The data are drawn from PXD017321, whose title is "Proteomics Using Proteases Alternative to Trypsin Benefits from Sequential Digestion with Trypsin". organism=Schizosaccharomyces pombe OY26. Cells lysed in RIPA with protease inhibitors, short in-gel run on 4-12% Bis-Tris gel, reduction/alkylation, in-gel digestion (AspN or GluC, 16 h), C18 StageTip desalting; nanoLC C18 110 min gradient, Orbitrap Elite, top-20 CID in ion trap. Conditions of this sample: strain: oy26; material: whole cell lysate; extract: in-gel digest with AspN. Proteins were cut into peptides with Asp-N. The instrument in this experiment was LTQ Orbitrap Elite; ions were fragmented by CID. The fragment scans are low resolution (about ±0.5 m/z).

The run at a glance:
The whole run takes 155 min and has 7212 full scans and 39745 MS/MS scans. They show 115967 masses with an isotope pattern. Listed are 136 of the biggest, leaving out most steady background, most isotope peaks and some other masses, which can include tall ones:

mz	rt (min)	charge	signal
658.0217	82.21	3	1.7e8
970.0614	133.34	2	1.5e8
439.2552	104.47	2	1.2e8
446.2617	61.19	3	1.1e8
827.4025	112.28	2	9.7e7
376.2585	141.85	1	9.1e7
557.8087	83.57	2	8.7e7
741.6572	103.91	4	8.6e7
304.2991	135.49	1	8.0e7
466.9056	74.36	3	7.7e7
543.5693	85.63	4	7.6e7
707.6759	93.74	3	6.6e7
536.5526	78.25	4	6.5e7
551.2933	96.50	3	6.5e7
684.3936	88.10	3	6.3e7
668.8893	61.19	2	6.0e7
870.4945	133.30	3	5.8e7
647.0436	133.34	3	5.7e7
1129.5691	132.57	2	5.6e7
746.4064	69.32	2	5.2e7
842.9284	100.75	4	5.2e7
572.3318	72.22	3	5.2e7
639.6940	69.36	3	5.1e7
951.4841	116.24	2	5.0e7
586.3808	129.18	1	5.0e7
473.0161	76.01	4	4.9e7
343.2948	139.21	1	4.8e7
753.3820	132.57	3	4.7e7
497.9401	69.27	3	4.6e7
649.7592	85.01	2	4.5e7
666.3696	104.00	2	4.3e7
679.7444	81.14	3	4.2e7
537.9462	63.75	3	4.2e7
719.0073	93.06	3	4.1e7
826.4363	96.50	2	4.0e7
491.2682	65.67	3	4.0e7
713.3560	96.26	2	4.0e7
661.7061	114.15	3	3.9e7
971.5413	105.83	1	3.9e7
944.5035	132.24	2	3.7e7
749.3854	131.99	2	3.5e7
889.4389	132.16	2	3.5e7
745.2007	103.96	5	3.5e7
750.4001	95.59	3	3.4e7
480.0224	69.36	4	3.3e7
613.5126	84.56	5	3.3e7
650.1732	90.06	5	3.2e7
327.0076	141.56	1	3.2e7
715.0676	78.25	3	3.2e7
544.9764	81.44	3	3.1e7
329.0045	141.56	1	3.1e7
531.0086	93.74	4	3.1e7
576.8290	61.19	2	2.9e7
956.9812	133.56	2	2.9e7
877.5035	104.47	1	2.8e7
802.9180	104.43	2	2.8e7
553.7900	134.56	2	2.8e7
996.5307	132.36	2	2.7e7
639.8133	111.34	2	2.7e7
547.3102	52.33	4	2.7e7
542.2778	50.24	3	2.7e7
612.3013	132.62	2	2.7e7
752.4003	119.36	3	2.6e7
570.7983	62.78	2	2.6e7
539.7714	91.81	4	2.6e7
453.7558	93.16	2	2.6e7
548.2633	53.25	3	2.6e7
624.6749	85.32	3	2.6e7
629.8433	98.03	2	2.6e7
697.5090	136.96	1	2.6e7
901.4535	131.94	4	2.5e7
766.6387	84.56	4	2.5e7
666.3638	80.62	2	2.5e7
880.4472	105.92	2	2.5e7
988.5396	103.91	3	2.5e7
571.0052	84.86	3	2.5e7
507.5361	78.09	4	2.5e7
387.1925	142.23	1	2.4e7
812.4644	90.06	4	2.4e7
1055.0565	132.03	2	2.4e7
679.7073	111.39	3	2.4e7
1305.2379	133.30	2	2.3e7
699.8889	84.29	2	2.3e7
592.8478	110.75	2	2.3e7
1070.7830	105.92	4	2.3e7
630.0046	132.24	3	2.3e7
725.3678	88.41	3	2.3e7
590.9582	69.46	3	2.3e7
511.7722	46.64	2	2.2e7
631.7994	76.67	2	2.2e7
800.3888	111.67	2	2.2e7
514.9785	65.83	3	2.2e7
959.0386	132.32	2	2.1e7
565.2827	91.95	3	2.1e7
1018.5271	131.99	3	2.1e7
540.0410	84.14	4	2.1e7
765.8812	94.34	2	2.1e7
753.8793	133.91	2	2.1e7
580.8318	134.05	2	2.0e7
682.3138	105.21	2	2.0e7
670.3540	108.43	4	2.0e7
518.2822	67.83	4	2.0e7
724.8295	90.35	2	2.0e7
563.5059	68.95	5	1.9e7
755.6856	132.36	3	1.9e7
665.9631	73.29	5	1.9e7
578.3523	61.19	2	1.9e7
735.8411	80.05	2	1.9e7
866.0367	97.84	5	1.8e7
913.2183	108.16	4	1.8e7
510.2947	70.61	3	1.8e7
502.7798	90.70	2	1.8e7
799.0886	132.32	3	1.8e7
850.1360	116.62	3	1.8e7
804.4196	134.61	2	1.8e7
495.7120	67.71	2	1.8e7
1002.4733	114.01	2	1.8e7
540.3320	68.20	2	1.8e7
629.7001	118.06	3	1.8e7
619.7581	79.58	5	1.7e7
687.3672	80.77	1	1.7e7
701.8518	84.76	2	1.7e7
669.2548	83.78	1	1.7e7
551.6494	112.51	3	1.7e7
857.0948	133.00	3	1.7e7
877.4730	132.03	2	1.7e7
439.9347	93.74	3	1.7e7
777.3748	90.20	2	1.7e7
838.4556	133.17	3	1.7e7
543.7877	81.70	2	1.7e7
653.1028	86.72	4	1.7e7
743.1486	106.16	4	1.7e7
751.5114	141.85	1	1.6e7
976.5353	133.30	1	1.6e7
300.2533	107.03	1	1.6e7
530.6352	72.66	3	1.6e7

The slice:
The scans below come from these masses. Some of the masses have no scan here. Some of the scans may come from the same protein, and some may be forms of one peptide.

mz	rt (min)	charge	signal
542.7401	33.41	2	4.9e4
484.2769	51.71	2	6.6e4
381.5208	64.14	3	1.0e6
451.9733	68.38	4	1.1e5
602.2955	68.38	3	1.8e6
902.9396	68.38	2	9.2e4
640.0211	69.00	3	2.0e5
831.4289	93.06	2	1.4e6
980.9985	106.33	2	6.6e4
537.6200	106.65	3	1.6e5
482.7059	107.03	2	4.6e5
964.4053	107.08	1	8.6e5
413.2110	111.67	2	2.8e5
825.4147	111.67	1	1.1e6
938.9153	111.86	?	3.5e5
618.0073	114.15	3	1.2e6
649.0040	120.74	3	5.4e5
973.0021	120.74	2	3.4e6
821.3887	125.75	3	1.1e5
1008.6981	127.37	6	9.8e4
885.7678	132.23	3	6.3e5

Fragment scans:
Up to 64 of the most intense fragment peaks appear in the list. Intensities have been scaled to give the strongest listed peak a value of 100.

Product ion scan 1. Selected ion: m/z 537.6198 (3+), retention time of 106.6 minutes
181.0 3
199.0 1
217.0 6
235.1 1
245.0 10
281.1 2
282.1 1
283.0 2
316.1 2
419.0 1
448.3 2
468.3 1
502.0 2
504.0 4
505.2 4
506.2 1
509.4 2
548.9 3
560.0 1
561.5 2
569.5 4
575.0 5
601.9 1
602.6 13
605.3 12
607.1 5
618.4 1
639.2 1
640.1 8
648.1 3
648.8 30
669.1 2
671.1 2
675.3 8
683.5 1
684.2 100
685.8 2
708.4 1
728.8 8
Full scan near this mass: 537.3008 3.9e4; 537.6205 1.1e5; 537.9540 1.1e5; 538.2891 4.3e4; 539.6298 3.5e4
Shortlist:
#1 DEASAMAVKFLSKTL: 99%
From: Probable proteasome subunit alpha type-3 (SPAC13C5.01c, Q09682)
Fragment ions:
| m/z | ion |
|---|---|
| 684.2 | y13++ |
| 648.8 | y12++ |
| 605.3 | b6 |
| 245.0 | b2 |
| 217.0 | a2 |
| 504.0 | y9++ |
| 569.5 | y10++ |
| 448.3 | y4 |
| 561.5 | y5 |

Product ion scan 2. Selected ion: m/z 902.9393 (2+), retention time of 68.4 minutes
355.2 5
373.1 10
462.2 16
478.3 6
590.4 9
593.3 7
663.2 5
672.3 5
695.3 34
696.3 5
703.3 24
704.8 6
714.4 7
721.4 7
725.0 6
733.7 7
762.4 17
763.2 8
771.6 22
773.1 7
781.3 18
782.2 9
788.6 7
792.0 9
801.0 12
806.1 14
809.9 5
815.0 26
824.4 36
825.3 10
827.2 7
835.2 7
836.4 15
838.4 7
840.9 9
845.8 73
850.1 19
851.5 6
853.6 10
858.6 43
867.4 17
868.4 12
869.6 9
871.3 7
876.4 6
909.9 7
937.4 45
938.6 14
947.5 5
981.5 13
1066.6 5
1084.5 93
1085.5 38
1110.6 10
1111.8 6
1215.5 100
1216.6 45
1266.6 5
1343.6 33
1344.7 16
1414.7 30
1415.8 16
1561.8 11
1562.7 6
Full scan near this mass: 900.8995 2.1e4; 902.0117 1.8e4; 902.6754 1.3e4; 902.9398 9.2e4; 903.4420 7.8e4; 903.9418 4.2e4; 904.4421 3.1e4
Shortlist:
#1 DKFAKMFIERGSMSSA: 99%
From: Zuotin (zuo1, Q9Y7I8)
Fragment ions:
| m/z | ion |
|---|---|
| 1215.5 | y11 |
| 1084.5 | y10 |
| 845.8 | y15++ |
| 937.4 | y9 |
| 1216.6 | y11 isotope |
| 858.6 | b15++ |
| 1085.5 | y10 isotope |
| 824.4 | y8 |
| 695.3 | y7 |
| 1343.6 | y12 |
| 1414.7 | y13 |
| 815.0 | b14++ |
| 703.3 | b6-H2O |
| 771.6 | b13++ |
| 781.3 | y14++ |
| 1344.7 | y12 isotope |
| 1415.8 | y13 isotope |
| 462.2 | b4 |
| 836.4 | y15-H2O++ |
| 938.6 | y9 isotope |
| 981.5 | b8 |
| 1561.8 | y14 |
| 1110.6 | b9 |
| 373.1 | b3-H2O |
| 825.3 | y8 isotope |
| 590.4 | b5 |
| 721.4 | b6 |
| 1562.7 | y14 isotope |
| 851.5 | b7-NH3 |
| 1266.6 | b10 |
| 696.3 | y7 isotope |
| 672.3 | y12++ |
| 1066.6 | y10-H2O |

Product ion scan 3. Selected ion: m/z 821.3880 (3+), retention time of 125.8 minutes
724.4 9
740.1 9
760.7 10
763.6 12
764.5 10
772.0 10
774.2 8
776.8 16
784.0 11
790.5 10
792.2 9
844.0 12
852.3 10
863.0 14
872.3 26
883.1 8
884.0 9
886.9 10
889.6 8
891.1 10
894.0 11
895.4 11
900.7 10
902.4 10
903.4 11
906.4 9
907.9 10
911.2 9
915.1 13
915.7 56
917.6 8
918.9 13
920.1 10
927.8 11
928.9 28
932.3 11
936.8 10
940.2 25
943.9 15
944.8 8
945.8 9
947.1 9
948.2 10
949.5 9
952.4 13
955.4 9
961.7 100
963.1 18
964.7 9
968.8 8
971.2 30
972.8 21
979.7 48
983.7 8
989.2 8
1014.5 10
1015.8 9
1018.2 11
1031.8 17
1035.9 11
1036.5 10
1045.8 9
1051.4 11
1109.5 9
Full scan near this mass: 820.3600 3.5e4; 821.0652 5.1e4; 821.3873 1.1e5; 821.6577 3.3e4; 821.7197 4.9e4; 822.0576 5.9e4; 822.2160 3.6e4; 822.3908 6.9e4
Shortlist:
#1 DEFLQSLSQEEIDDLRAMVHS: 90%
From: DNA replication licensing factor mcm6 (mcm6, P49731)
Fragment ions:
| m/z | ion |
|---|---|
| 915.7 | y16++ |
| 979.7 | y17++ |
| 772.0 | y13++ |

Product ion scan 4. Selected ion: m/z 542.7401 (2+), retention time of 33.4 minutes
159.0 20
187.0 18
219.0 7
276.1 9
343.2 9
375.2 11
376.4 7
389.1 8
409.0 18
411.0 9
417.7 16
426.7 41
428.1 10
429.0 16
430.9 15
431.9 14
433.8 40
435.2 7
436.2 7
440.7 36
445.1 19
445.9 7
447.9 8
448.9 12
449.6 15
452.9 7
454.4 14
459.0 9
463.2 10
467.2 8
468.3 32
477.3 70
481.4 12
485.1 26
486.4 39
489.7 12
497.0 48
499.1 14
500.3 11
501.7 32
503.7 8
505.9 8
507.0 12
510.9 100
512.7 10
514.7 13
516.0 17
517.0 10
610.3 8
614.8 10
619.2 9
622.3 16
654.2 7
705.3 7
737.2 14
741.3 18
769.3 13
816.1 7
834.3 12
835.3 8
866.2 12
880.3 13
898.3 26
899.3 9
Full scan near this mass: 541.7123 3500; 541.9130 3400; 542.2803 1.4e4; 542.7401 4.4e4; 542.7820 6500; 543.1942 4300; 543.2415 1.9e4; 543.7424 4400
Shortlist: unidentified

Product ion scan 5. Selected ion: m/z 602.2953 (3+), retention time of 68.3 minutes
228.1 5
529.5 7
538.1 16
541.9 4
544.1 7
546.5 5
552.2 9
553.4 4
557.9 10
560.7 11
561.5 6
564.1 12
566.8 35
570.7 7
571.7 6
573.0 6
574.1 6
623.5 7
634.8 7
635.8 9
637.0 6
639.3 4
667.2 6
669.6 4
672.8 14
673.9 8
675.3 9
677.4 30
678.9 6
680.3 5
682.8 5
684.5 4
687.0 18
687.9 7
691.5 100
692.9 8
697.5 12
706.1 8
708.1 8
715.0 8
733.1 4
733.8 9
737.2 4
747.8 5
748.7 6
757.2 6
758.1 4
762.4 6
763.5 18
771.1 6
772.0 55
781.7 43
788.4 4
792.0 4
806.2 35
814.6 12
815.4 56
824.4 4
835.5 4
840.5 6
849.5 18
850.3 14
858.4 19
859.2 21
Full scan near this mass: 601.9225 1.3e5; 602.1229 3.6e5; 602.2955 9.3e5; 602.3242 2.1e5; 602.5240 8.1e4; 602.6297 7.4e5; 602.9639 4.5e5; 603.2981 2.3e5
Same neutral mass as scan 2, at another charge and at about the same time. The peaks in common include that scan's b14++, b15++, y8, y12++ and y14++.
Shortlist:
#1 DKFAKMFIERGSMSSA: 99%
From: Zuotin (zuo1, Q9Y7I8)
Fragment ions:
| m/z | ion |
|---|---|
| 815.4 | b14++ |
| 781.7 | y14++ |
| 858.4 | b15++ |
| 849.5 | b15-H2O++ |
| 672.8 | y12++ |
| 564.1 | y15+++ |
| 706.1 | b12++ |
| 708.1 | y13++ |
| 824.4 | y8 |

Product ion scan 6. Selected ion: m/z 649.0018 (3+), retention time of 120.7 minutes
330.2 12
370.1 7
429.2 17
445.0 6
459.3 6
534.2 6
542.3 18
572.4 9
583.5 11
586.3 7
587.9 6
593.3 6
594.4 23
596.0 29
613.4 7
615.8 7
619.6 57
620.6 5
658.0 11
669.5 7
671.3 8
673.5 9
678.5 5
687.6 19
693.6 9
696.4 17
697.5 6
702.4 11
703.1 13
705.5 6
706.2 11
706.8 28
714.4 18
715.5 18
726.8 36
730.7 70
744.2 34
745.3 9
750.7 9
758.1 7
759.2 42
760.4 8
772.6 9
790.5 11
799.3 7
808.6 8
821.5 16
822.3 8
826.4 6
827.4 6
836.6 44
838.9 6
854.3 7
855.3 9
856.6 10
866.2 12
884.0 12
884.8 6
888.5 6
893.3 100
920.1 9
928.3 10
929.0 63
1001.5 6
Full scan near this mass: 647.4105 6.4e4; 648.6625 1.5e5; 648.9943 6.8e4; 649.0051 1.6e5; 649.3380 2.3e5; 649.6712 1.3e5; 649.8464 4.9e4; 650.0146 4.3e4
Shortlist:
#1 DVDVIMSKLGEGELGQLAA: 99%
From: Zuotin (zuo1, Q9Y7I8)
Fragment ions:
| m/z | ion |
|---|---|
| 893.3 | b17++ |
| 836.6 | b16++ |
| 759.2 | y15++ |
| 744.2 | b14++ |
| 594.4 | b11++ |
| 687.6 | b13++ |
| 542.3 | b5 |
| 429.2 | b4 |
| 330.2 | b3 |
| 866.2 | y17++ |
| 884.0 | b17-H2O++ |
| 702.4 | y14++ |
| 772.6 | b15++ |
| 693.6 | y14-H2O++ |
| 673.5 | b6 |
| 572.4 | y6 |
| 760.4 | b7 |
| 808.6 | y16++ |
| 459.3 | y5 |
| 1001.5 | b9 |
| 888.5 | b8 |
| 593.3 | y12++ |

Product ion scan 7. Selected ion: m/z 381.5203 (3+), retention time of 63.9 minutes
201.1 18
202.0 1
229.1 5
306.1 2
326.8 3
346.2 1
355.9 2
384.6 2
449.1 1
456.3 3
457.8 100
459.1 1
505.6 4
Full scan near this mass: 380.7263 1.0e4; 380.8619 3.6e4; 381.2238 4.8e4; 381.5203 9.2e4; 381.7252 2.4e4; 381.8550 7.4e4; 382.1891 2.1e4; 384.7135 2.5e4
Shortlist:
#1 DFGHDLQPTI: 30%
From: Myosin type-2 heavy chain 1 (myo2, Q9USI6), if the peptide is right
Fragment ions:
| m/z | ion |
|---|---|
| 229.1 | b4++ |

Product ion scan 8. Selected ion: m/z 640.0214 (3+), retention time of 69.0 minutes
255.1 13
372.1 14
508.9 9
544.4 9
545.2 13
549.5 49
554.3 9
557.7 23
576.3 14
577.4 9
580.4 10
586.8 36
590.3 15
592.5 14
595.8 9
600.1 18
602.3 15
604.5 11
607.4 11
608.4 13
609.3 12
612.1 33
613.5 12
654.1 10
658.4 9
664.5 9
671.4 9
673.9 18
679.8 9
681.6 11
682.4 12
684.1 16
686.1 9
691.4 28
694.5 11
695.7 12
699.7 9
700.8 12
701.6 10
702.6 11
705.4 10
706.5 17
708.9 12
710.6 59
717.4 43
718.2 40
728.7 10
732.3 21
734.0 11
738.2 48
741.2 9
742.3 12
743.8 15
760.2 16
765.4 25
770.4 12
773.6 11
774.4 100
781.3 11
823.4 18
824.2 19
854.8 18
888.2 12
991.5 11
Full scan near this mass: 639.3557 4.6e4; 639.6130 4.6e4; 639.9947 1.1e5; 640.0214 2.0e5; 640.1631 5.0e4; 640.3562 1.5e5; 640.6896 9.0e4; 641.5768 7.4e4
Shortlist:
#1 (ac)-TEVISNKITAKDGATSLK: 99%
From: Myosin type-2 heavy chain 1 (myo2, Q9USI6)
Fragment ions:
| m/z | ion |
|---|---|
| 774.4 | y15++ |
| 549.5 | y16+++ |
| 717.4 | y14++ |
| 691.4 | y7 |
| 673.9 | y13++ |
| 372.1 | b3 |
| 576.3 | y6 |
| 255.1 | b2-H2O |
| 888.2 | y17++ |
| 991.5 | y10 |
| 554.3 | b5-H2O |

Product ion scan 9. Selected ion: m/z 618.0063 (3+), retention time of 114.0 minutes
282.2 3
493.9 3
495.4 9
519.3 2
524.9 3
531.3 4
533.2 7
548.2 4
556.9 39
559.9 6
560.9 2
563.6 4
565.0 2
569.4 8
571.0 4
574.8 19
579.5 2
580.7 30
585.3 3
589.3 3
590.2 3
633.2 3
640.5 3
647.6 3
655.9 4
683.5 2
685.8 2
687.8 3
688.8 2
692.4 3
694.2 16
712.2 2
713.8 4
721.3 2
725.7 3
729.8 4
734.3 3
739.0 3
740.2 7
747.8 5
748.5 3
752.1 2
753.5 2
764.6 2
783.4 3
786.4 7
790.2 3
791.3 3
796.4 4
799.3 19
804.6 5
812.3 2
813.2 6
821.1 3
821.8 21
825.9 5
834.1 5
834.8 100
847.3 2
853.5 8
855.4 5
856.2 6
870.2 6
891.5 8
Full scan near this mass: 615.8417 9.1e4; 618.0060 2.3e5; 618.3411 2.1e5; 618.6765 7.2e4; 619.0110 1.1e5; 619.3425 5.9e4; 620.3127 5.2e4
Shortlist: no reliable match

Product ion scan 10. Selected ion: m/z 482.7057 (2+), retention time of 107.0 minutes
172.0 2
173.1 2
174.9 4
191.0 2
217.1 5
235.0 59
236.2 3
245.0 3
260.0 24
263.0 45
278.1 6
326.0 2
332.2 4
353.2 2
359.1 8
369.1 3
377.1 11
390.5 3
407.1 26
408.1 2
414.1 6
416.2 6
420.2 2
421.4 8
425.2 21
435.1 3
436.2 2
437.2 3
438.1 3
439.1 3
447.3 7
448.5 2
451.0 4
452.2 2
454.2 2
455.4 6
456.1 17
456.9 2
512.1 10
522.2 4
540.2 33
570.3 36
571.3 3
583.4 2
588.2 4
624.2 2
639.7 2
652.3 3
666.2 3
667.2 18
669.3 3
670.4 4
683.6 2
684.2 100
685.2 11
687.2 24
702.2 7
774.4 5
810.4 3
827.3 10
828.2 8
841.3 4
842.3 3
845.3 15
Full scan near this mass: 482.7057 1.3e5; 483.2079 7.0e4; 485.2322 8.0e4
Shortlist:
#1 DFNYFSAT: 99%
From: Zuotin (zuo1, Q9Y7I8)
Fragment ions:
| m/z | ion |
|---|---|
| 235.0 | a2 |
| 263.0 | b2 |
| 570.3 | y5-H2O |
| 540.2 | b4 |
| 407.1 | y4-H2O |
| 687.2 | b5 |
| 260.0 | y3-H2O |
| 425.2 | y4 |
| 845.3 | b7 |
| 377.1 | b3 |
| 827.3 | b7-H2O |
| 512.1 | a4 |
| 359.1 | b3-H2O |
| 702.2 | y6 |
| 278.1 | y3 |
| 588.2 | y5 |
| 522.2 | b4-H2O |
| 669.3 | b5-H2O |
| 571.3 | y5-H2O isotope |
| 245.0 | b2-H2O |
| 408.1 | y4-H2O isotope |
| 191.0 | y2 |

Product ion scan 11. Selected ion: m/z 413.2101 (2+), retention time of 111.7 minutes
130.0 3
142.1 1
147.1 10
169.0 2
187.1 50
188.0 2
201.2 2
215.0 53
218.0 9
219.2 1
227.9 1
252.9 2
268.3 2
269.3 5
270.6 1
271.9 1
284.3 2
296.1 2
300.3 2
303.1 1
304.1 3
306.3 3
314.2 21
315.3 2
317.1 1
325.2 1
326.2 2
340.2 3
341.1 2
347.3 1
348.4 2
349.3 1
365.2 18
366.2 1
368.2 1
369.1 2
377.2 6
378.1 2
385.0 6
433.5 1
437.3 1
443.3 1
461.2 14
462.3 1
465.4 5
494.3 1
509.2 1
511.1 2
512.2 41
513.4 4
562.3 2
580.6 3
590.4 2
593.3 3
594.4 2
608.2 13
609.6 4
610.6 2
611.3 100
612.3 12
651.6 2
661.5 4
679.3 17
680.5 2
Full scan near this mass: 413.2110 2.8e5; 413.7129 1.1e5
Shortlist:
#1 DVVFFAQ: 99%
From: Zuotin (zuo1, Q9Y7I8)
Fragment ions:
| m/z | ion |
|---|---|
| 611.3 | y5 |
| 215.0 | b2 |
| 187.1 | a2 |
| 512.2 | y4 |
| 314.2 | b3 |
| 365.2 | y3 |
| 679.3 | b6 |
| 461.2 | b4 |
| 608.2 | b5 |
| 612.3 | y5 isotope |
| 147.1 | y1 |
| 218.0 | y2 |
| 513.4 | y4 isotope |
| 593.3 | y5-H2O |
| 130.0 | y1-NH3 |
| 680.5 | b6 isotope |
| 296.1 | b3-H2O |
| 462.3 | b4 isotope |
| 366.2 | y3 isotope |

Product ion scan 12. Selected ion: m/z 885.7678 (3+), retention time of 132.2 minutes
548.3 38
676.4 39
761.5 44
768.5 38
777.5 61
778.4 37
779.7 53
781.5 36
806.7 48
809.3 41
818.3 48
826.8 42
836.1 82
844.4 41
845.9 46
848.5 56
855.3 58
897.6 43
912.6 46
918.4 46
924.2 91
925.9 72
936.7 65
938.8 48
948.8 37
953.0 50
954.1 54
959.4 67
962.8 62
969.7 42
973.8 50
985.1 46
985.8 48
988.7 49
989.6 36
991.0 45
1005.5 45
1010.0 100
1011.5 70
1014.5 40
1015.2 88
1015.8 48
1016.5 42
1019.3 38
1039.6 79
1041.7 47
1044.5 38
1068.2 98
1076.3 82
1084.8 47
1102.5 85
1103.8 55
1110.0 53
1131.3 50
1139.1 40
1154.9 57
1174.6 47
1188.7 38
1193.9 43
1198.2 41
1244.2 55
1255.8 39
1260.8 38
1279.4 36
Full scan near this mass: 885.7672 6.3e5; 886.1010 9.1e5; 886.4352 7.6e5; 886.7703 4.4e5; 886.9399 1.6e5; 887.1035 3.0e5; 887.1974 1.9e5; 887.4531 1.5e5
Shortlist:
#1 (ac)-MLSIFKNLLGTSEEDGTTQEANSK: 90%
From: Uncharacterized heme-binding protein C330.03c (SPCC330.03c, O74875)
Fragment ions:
| m/z | ion |
|---|---|
| 1102.5 | b9 |
| 1011.5 | y19++ |
| 777.5 | y7 or y15++ |
| 676.4 | y6 |
| 548.3 | y5 |
| 1260.8 | b11 |

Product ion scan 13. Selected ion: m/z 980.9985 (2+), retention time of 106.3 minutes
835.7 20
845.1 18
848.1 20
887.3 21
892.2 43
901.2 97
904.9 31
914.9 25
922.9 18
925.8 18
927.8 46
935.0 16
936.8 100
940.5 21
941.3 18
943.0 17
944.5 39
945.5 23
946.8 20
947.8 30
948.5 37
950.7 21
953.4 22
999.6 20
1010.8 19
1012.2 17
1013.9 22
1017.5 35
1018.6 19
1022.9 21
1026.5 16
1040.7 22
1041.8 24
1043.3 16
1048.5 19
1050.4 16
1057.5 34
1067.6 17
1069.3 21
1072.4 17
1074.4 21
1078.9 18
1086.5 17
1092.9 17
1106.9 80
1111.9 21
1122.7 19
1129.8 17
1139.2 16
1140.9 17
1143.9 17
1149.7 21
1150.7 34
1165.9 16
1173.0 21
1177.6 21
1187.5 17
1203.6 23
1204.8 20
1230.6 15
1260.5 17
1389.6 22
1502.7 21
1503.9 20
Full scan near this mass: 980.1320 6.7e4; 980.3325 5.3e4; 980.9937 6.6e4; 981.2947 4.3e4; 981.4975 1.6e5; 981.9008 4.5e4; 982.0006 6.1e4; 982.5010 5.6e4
Shortlist:
#1 DVDVIM(ox)SKLGEGELGQLAA: 99%
From: Zuotin (zuo1, Q9Y7I8)
Fragment ions:
| m/z | ion |
|---|---|
| 936.8 | b18++ |
| 901.2 | b17++ |
| 944.5 | y10 |
| 1017.5 | b9 |
| 1057.5 | y11 |
| 1203.6 | b11 |
| 945.5 | y10 isotope |
| 1389.6 | b13 |
| 1502.7 | b14 |
| 887.3 | y9 or b8-NH3 |
| 1074.4 | b10 |
| 1204.8 | b11 isotope |
| 1503.9 | b14 isotope |
| 1018.6 | b9 isotope |
| 1260.5 | b12 |

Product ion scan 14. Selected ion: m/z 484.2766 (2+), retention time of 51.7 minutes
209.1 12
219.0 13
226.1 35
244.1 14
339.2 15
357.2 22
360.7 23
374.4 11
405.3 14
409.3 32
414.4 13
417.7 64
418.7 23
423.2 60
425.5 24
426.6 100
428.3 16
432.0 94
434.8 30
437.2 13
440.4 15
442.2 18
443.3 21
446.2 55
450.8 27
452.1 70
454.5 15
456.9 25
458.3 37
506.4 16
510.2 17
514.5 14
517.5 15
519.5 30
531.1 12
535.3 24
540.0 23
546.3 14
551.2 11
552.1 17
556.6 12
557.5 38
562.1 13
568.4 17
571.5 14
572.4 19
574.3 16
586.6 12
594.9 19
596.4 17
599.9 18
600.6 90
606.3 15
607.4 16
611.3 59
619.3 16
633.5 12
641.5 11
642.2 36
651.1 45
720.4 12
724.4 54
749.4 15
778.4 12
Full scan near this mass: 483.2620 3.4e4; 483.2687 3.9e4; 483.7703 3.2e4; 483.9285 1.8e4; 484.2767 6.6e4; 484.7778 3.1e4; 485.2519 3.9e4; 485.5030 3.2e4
Shortlist:
#1 DKLTKYIS: 99%
From: Myosin type-2 heavy chain 1 (myo2, Q9USI6)
Fragment ions:
| m/z | ion |
|---|---|
| 426.6 | y7++ |
| 611.3 | y5 |
| 724.4 | y6 |
| 458.3 | b4 |
| 226.1 | b2-H2O |
| 357.2 | b3 |
| 568.4 | b5-H2O |
| 510.2 | y4 |
| 749.4 | b6 |
| 339.2 | b3-H2O |
| 244.1 | b2 |
| 219.0 | y2 |

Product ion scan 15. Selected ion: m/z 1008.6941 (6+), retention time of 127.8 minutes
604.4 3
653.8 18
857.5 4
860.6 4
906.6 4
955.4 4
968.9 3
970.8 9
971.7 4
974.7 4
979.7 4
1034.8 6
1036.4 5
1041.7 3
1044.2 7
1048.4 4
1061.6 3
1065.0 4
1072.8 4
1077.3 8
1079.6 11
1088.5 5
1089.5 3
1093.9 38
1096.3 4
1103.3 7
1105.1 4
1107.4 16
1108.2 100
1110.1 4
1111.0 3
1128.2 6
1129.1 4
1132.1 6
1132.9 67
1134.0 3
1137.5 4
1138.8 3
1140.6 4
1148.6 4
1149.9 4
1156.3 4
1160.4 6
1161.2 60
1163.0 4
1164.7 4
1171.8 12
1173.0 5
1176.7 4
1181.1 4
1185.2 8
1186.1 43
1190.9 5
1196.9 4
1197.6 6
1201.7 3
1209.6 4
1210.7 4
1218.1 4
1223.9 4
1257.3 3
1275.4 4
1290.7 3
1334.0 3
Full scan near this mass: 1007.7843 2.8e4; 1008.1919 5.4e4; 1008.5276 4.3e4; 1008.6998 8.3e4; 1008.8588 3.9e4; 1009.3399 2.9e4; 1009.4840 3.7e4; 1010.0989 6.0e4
Shortlist: not identified

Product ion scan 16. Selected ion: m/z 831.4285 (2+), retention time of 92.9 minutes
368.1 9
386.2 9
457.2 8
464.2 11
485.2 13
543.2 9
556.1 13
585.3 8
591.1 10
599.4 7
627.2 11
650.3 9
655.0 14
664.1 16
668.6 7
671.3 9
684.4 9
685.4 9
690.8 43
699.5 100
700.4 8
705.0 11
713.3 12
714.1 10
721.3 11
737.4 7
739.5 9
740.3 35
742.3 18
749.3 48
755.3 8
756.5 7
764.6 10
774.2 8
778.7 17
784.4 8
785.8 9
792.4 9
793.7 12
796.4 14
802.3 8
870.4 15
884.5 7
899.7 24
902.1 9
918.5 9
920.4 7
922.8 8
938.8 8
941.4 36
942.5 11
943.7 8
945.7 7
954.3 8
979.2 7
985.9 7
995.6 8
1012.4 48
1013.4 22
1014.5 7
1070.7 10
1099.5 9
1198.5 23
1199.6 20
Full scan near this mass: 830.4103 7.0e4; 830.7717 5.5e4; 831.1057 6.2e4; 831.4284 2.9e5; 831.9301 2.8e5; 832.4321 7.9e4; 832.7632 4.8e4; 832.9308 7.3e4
Shortlist:
#1 DINAEKAAGAASVQAVF: 99%
From: Zuotin (zuo1, Q9Y7I8)
Fragment ions:
| m/z | ion |
|---|---|
| 699.5 | b15++ |
| 1012.4 | b11 |
| 749.3 | b16++ |
| 941.4 | b10 |
| 1198.5 | b13 |
| 1013.4 | b11 isotope |
| 1199.6 | b13 isotope |
| 742.3 | b7 |
| 870.4 | b9 |
| 942.5 | b10 isotope |
| 464.2 | y4 |
| 721.3 | y7 |
| 543.2 | b5 |
| 792.4 | y8 |
| 671.3 | b6 |
| 650.3 | y6 |
| 1099.5 | b12 |
| 386.2 | a4 |
| 920.4 | y10 |

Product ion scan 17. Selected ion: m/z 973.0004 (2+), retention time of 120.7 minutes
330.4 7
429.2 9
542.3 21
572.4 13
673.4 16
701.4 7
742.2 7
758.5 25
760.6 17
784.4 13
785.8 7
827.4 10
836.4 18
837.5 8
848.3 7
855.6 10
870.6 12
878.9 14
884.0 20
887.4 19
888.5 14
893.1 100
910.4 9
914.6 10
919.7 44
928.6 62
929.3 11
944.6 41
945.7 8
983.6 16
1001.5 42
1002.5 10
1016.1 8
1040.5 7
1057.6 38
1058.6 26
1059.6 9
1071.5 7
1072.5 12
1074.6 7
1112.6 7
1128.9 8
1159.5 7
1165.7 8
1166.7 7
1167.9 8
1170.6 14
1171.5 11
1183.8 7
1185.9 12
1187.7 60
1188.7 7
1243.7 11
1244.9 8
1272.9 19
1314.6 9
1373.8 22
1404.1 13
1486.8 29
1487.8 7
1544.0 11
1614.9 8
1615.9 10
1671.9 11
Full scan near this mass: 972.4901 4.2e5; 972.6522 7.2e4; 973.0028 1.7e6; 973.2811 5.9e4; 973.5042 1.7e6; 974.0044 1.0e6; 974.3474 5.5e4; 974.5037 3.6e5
The same neutral mass as scan 6, at another charge and at about the same time. Recurring here: that scan's b5, b6, b7, b8, b9, b16++, b17++ and y6.
Shortlist:
#1 DVDVIMSKLGEGELGQLAA: 99%
From: Zuotin (zuo1, Q9Y7I8)
Fragment ions:
| m/z | ion |
|---|---|
| 893.1 | b17++ |
| 928.6 | b18++ |
| 1187.7 | b11 |
| 919.7 | b18-H2O++ |
| 1001.5 | b9 |
| 944.6 | y10 |
| 1057.6 | y11 |
| 1486.8 | b14 |
| 1058.6 | b10 |
| 758.5 | y8 |
| 1373.8 | b13 |
| 542.3 | b5 |
| 887.4 | y9 |
| 836.4 | b16++ |
| 760.6 | b7 |
| 673.4 | b6 |
| 983.6 | b9-H2O |
| 1170.6 | b11-NH3 |
| 888.5 | b8 |
| 572.4 | y6 |
| 870.6 | b8-H2O or y9-NH3 |
| 1171.5 | b11-NH3 isotope |
| 1671.9 | b16 |
| 1615.9 | y16 |
| 1002.5 | b9 isotope |
| 429.2 | b4 |
| 1059.6 | b10 isotope |
| 945.7 | y10 isotope |
| 1487.8 | b14 isotope |
| 1188.7 | b11 isotope |
| 330.4 | b3 |
| 701.4 | y7 |

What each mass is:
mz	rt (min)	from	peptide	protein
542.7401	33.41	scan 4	unassigned	-
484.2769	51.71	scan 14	DKLTKYIS	myo2
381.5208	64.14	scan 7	DFGHDLQPTI (only a guess)	myo2, if the peptide is right
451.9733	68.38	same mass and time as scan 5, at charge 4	DKFAKMFIERGSMSSA	zuo1
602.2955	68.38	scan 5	DKFAKMFIERGSMSSA	zuo1
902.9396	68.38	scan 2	DKFAKMFIERGSMSSA	zuo1
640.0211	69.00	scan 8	(ac)-TEVISNKITAKDGATSLK	myo2
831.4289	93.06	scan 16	DINAEKAAGAASVQAVF	zuo1
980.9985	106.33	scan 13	DVDVIM(ox)SKLGEGELGQLAA	zuo1
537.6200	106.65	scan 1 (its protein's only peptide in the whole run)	DEASAMAVKFLSKTL	SPAC13C5.01c (rests on one peptide)
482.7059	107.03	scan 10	DFNYFSAT	zuo1
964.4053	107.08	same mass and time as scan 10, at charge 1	DFNYFSAT	zuo1
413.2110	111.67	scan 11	DVVFFAQ	zuo1
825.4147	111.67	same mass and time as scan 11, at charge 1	DVVFFAQ	zuo1
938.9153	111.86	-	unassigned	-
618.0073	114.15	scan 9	unassigned	-
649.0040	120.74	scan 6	DVDVIMSKLGEGELGQLAA	zuo1
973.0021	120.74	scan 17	DVDVIMSKLGEGELGQLAA	zuo1
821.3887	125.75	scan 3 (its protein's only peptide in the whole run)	DEFLQSLSQEEIDDLRAMVHS	mcm6 (rests on one peptide)
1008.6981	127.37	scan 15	unassigned	-
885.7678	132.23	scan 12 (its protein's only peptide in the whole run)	(ac)-MLSIFKNLLGTSEEDGTTQEANSK	SPCC330.03c (rests on one peptide)

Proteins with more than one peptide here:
- Scans 2, 5, 6, 10, 11, 13, 16 and 17: 5 peptides of Zuotin (zuo1, Q9Y7I8). These scans cover residues 363-370 and 384-442 of its 442 residues.
- Scans 8 and 14: 2 peptides of Myosin type-2 heavy chain 1 (myo2, Q9USI6). These scans cover residues 2-19 and 995-1002 of its 1526 residues. Scan 7 may belong here too.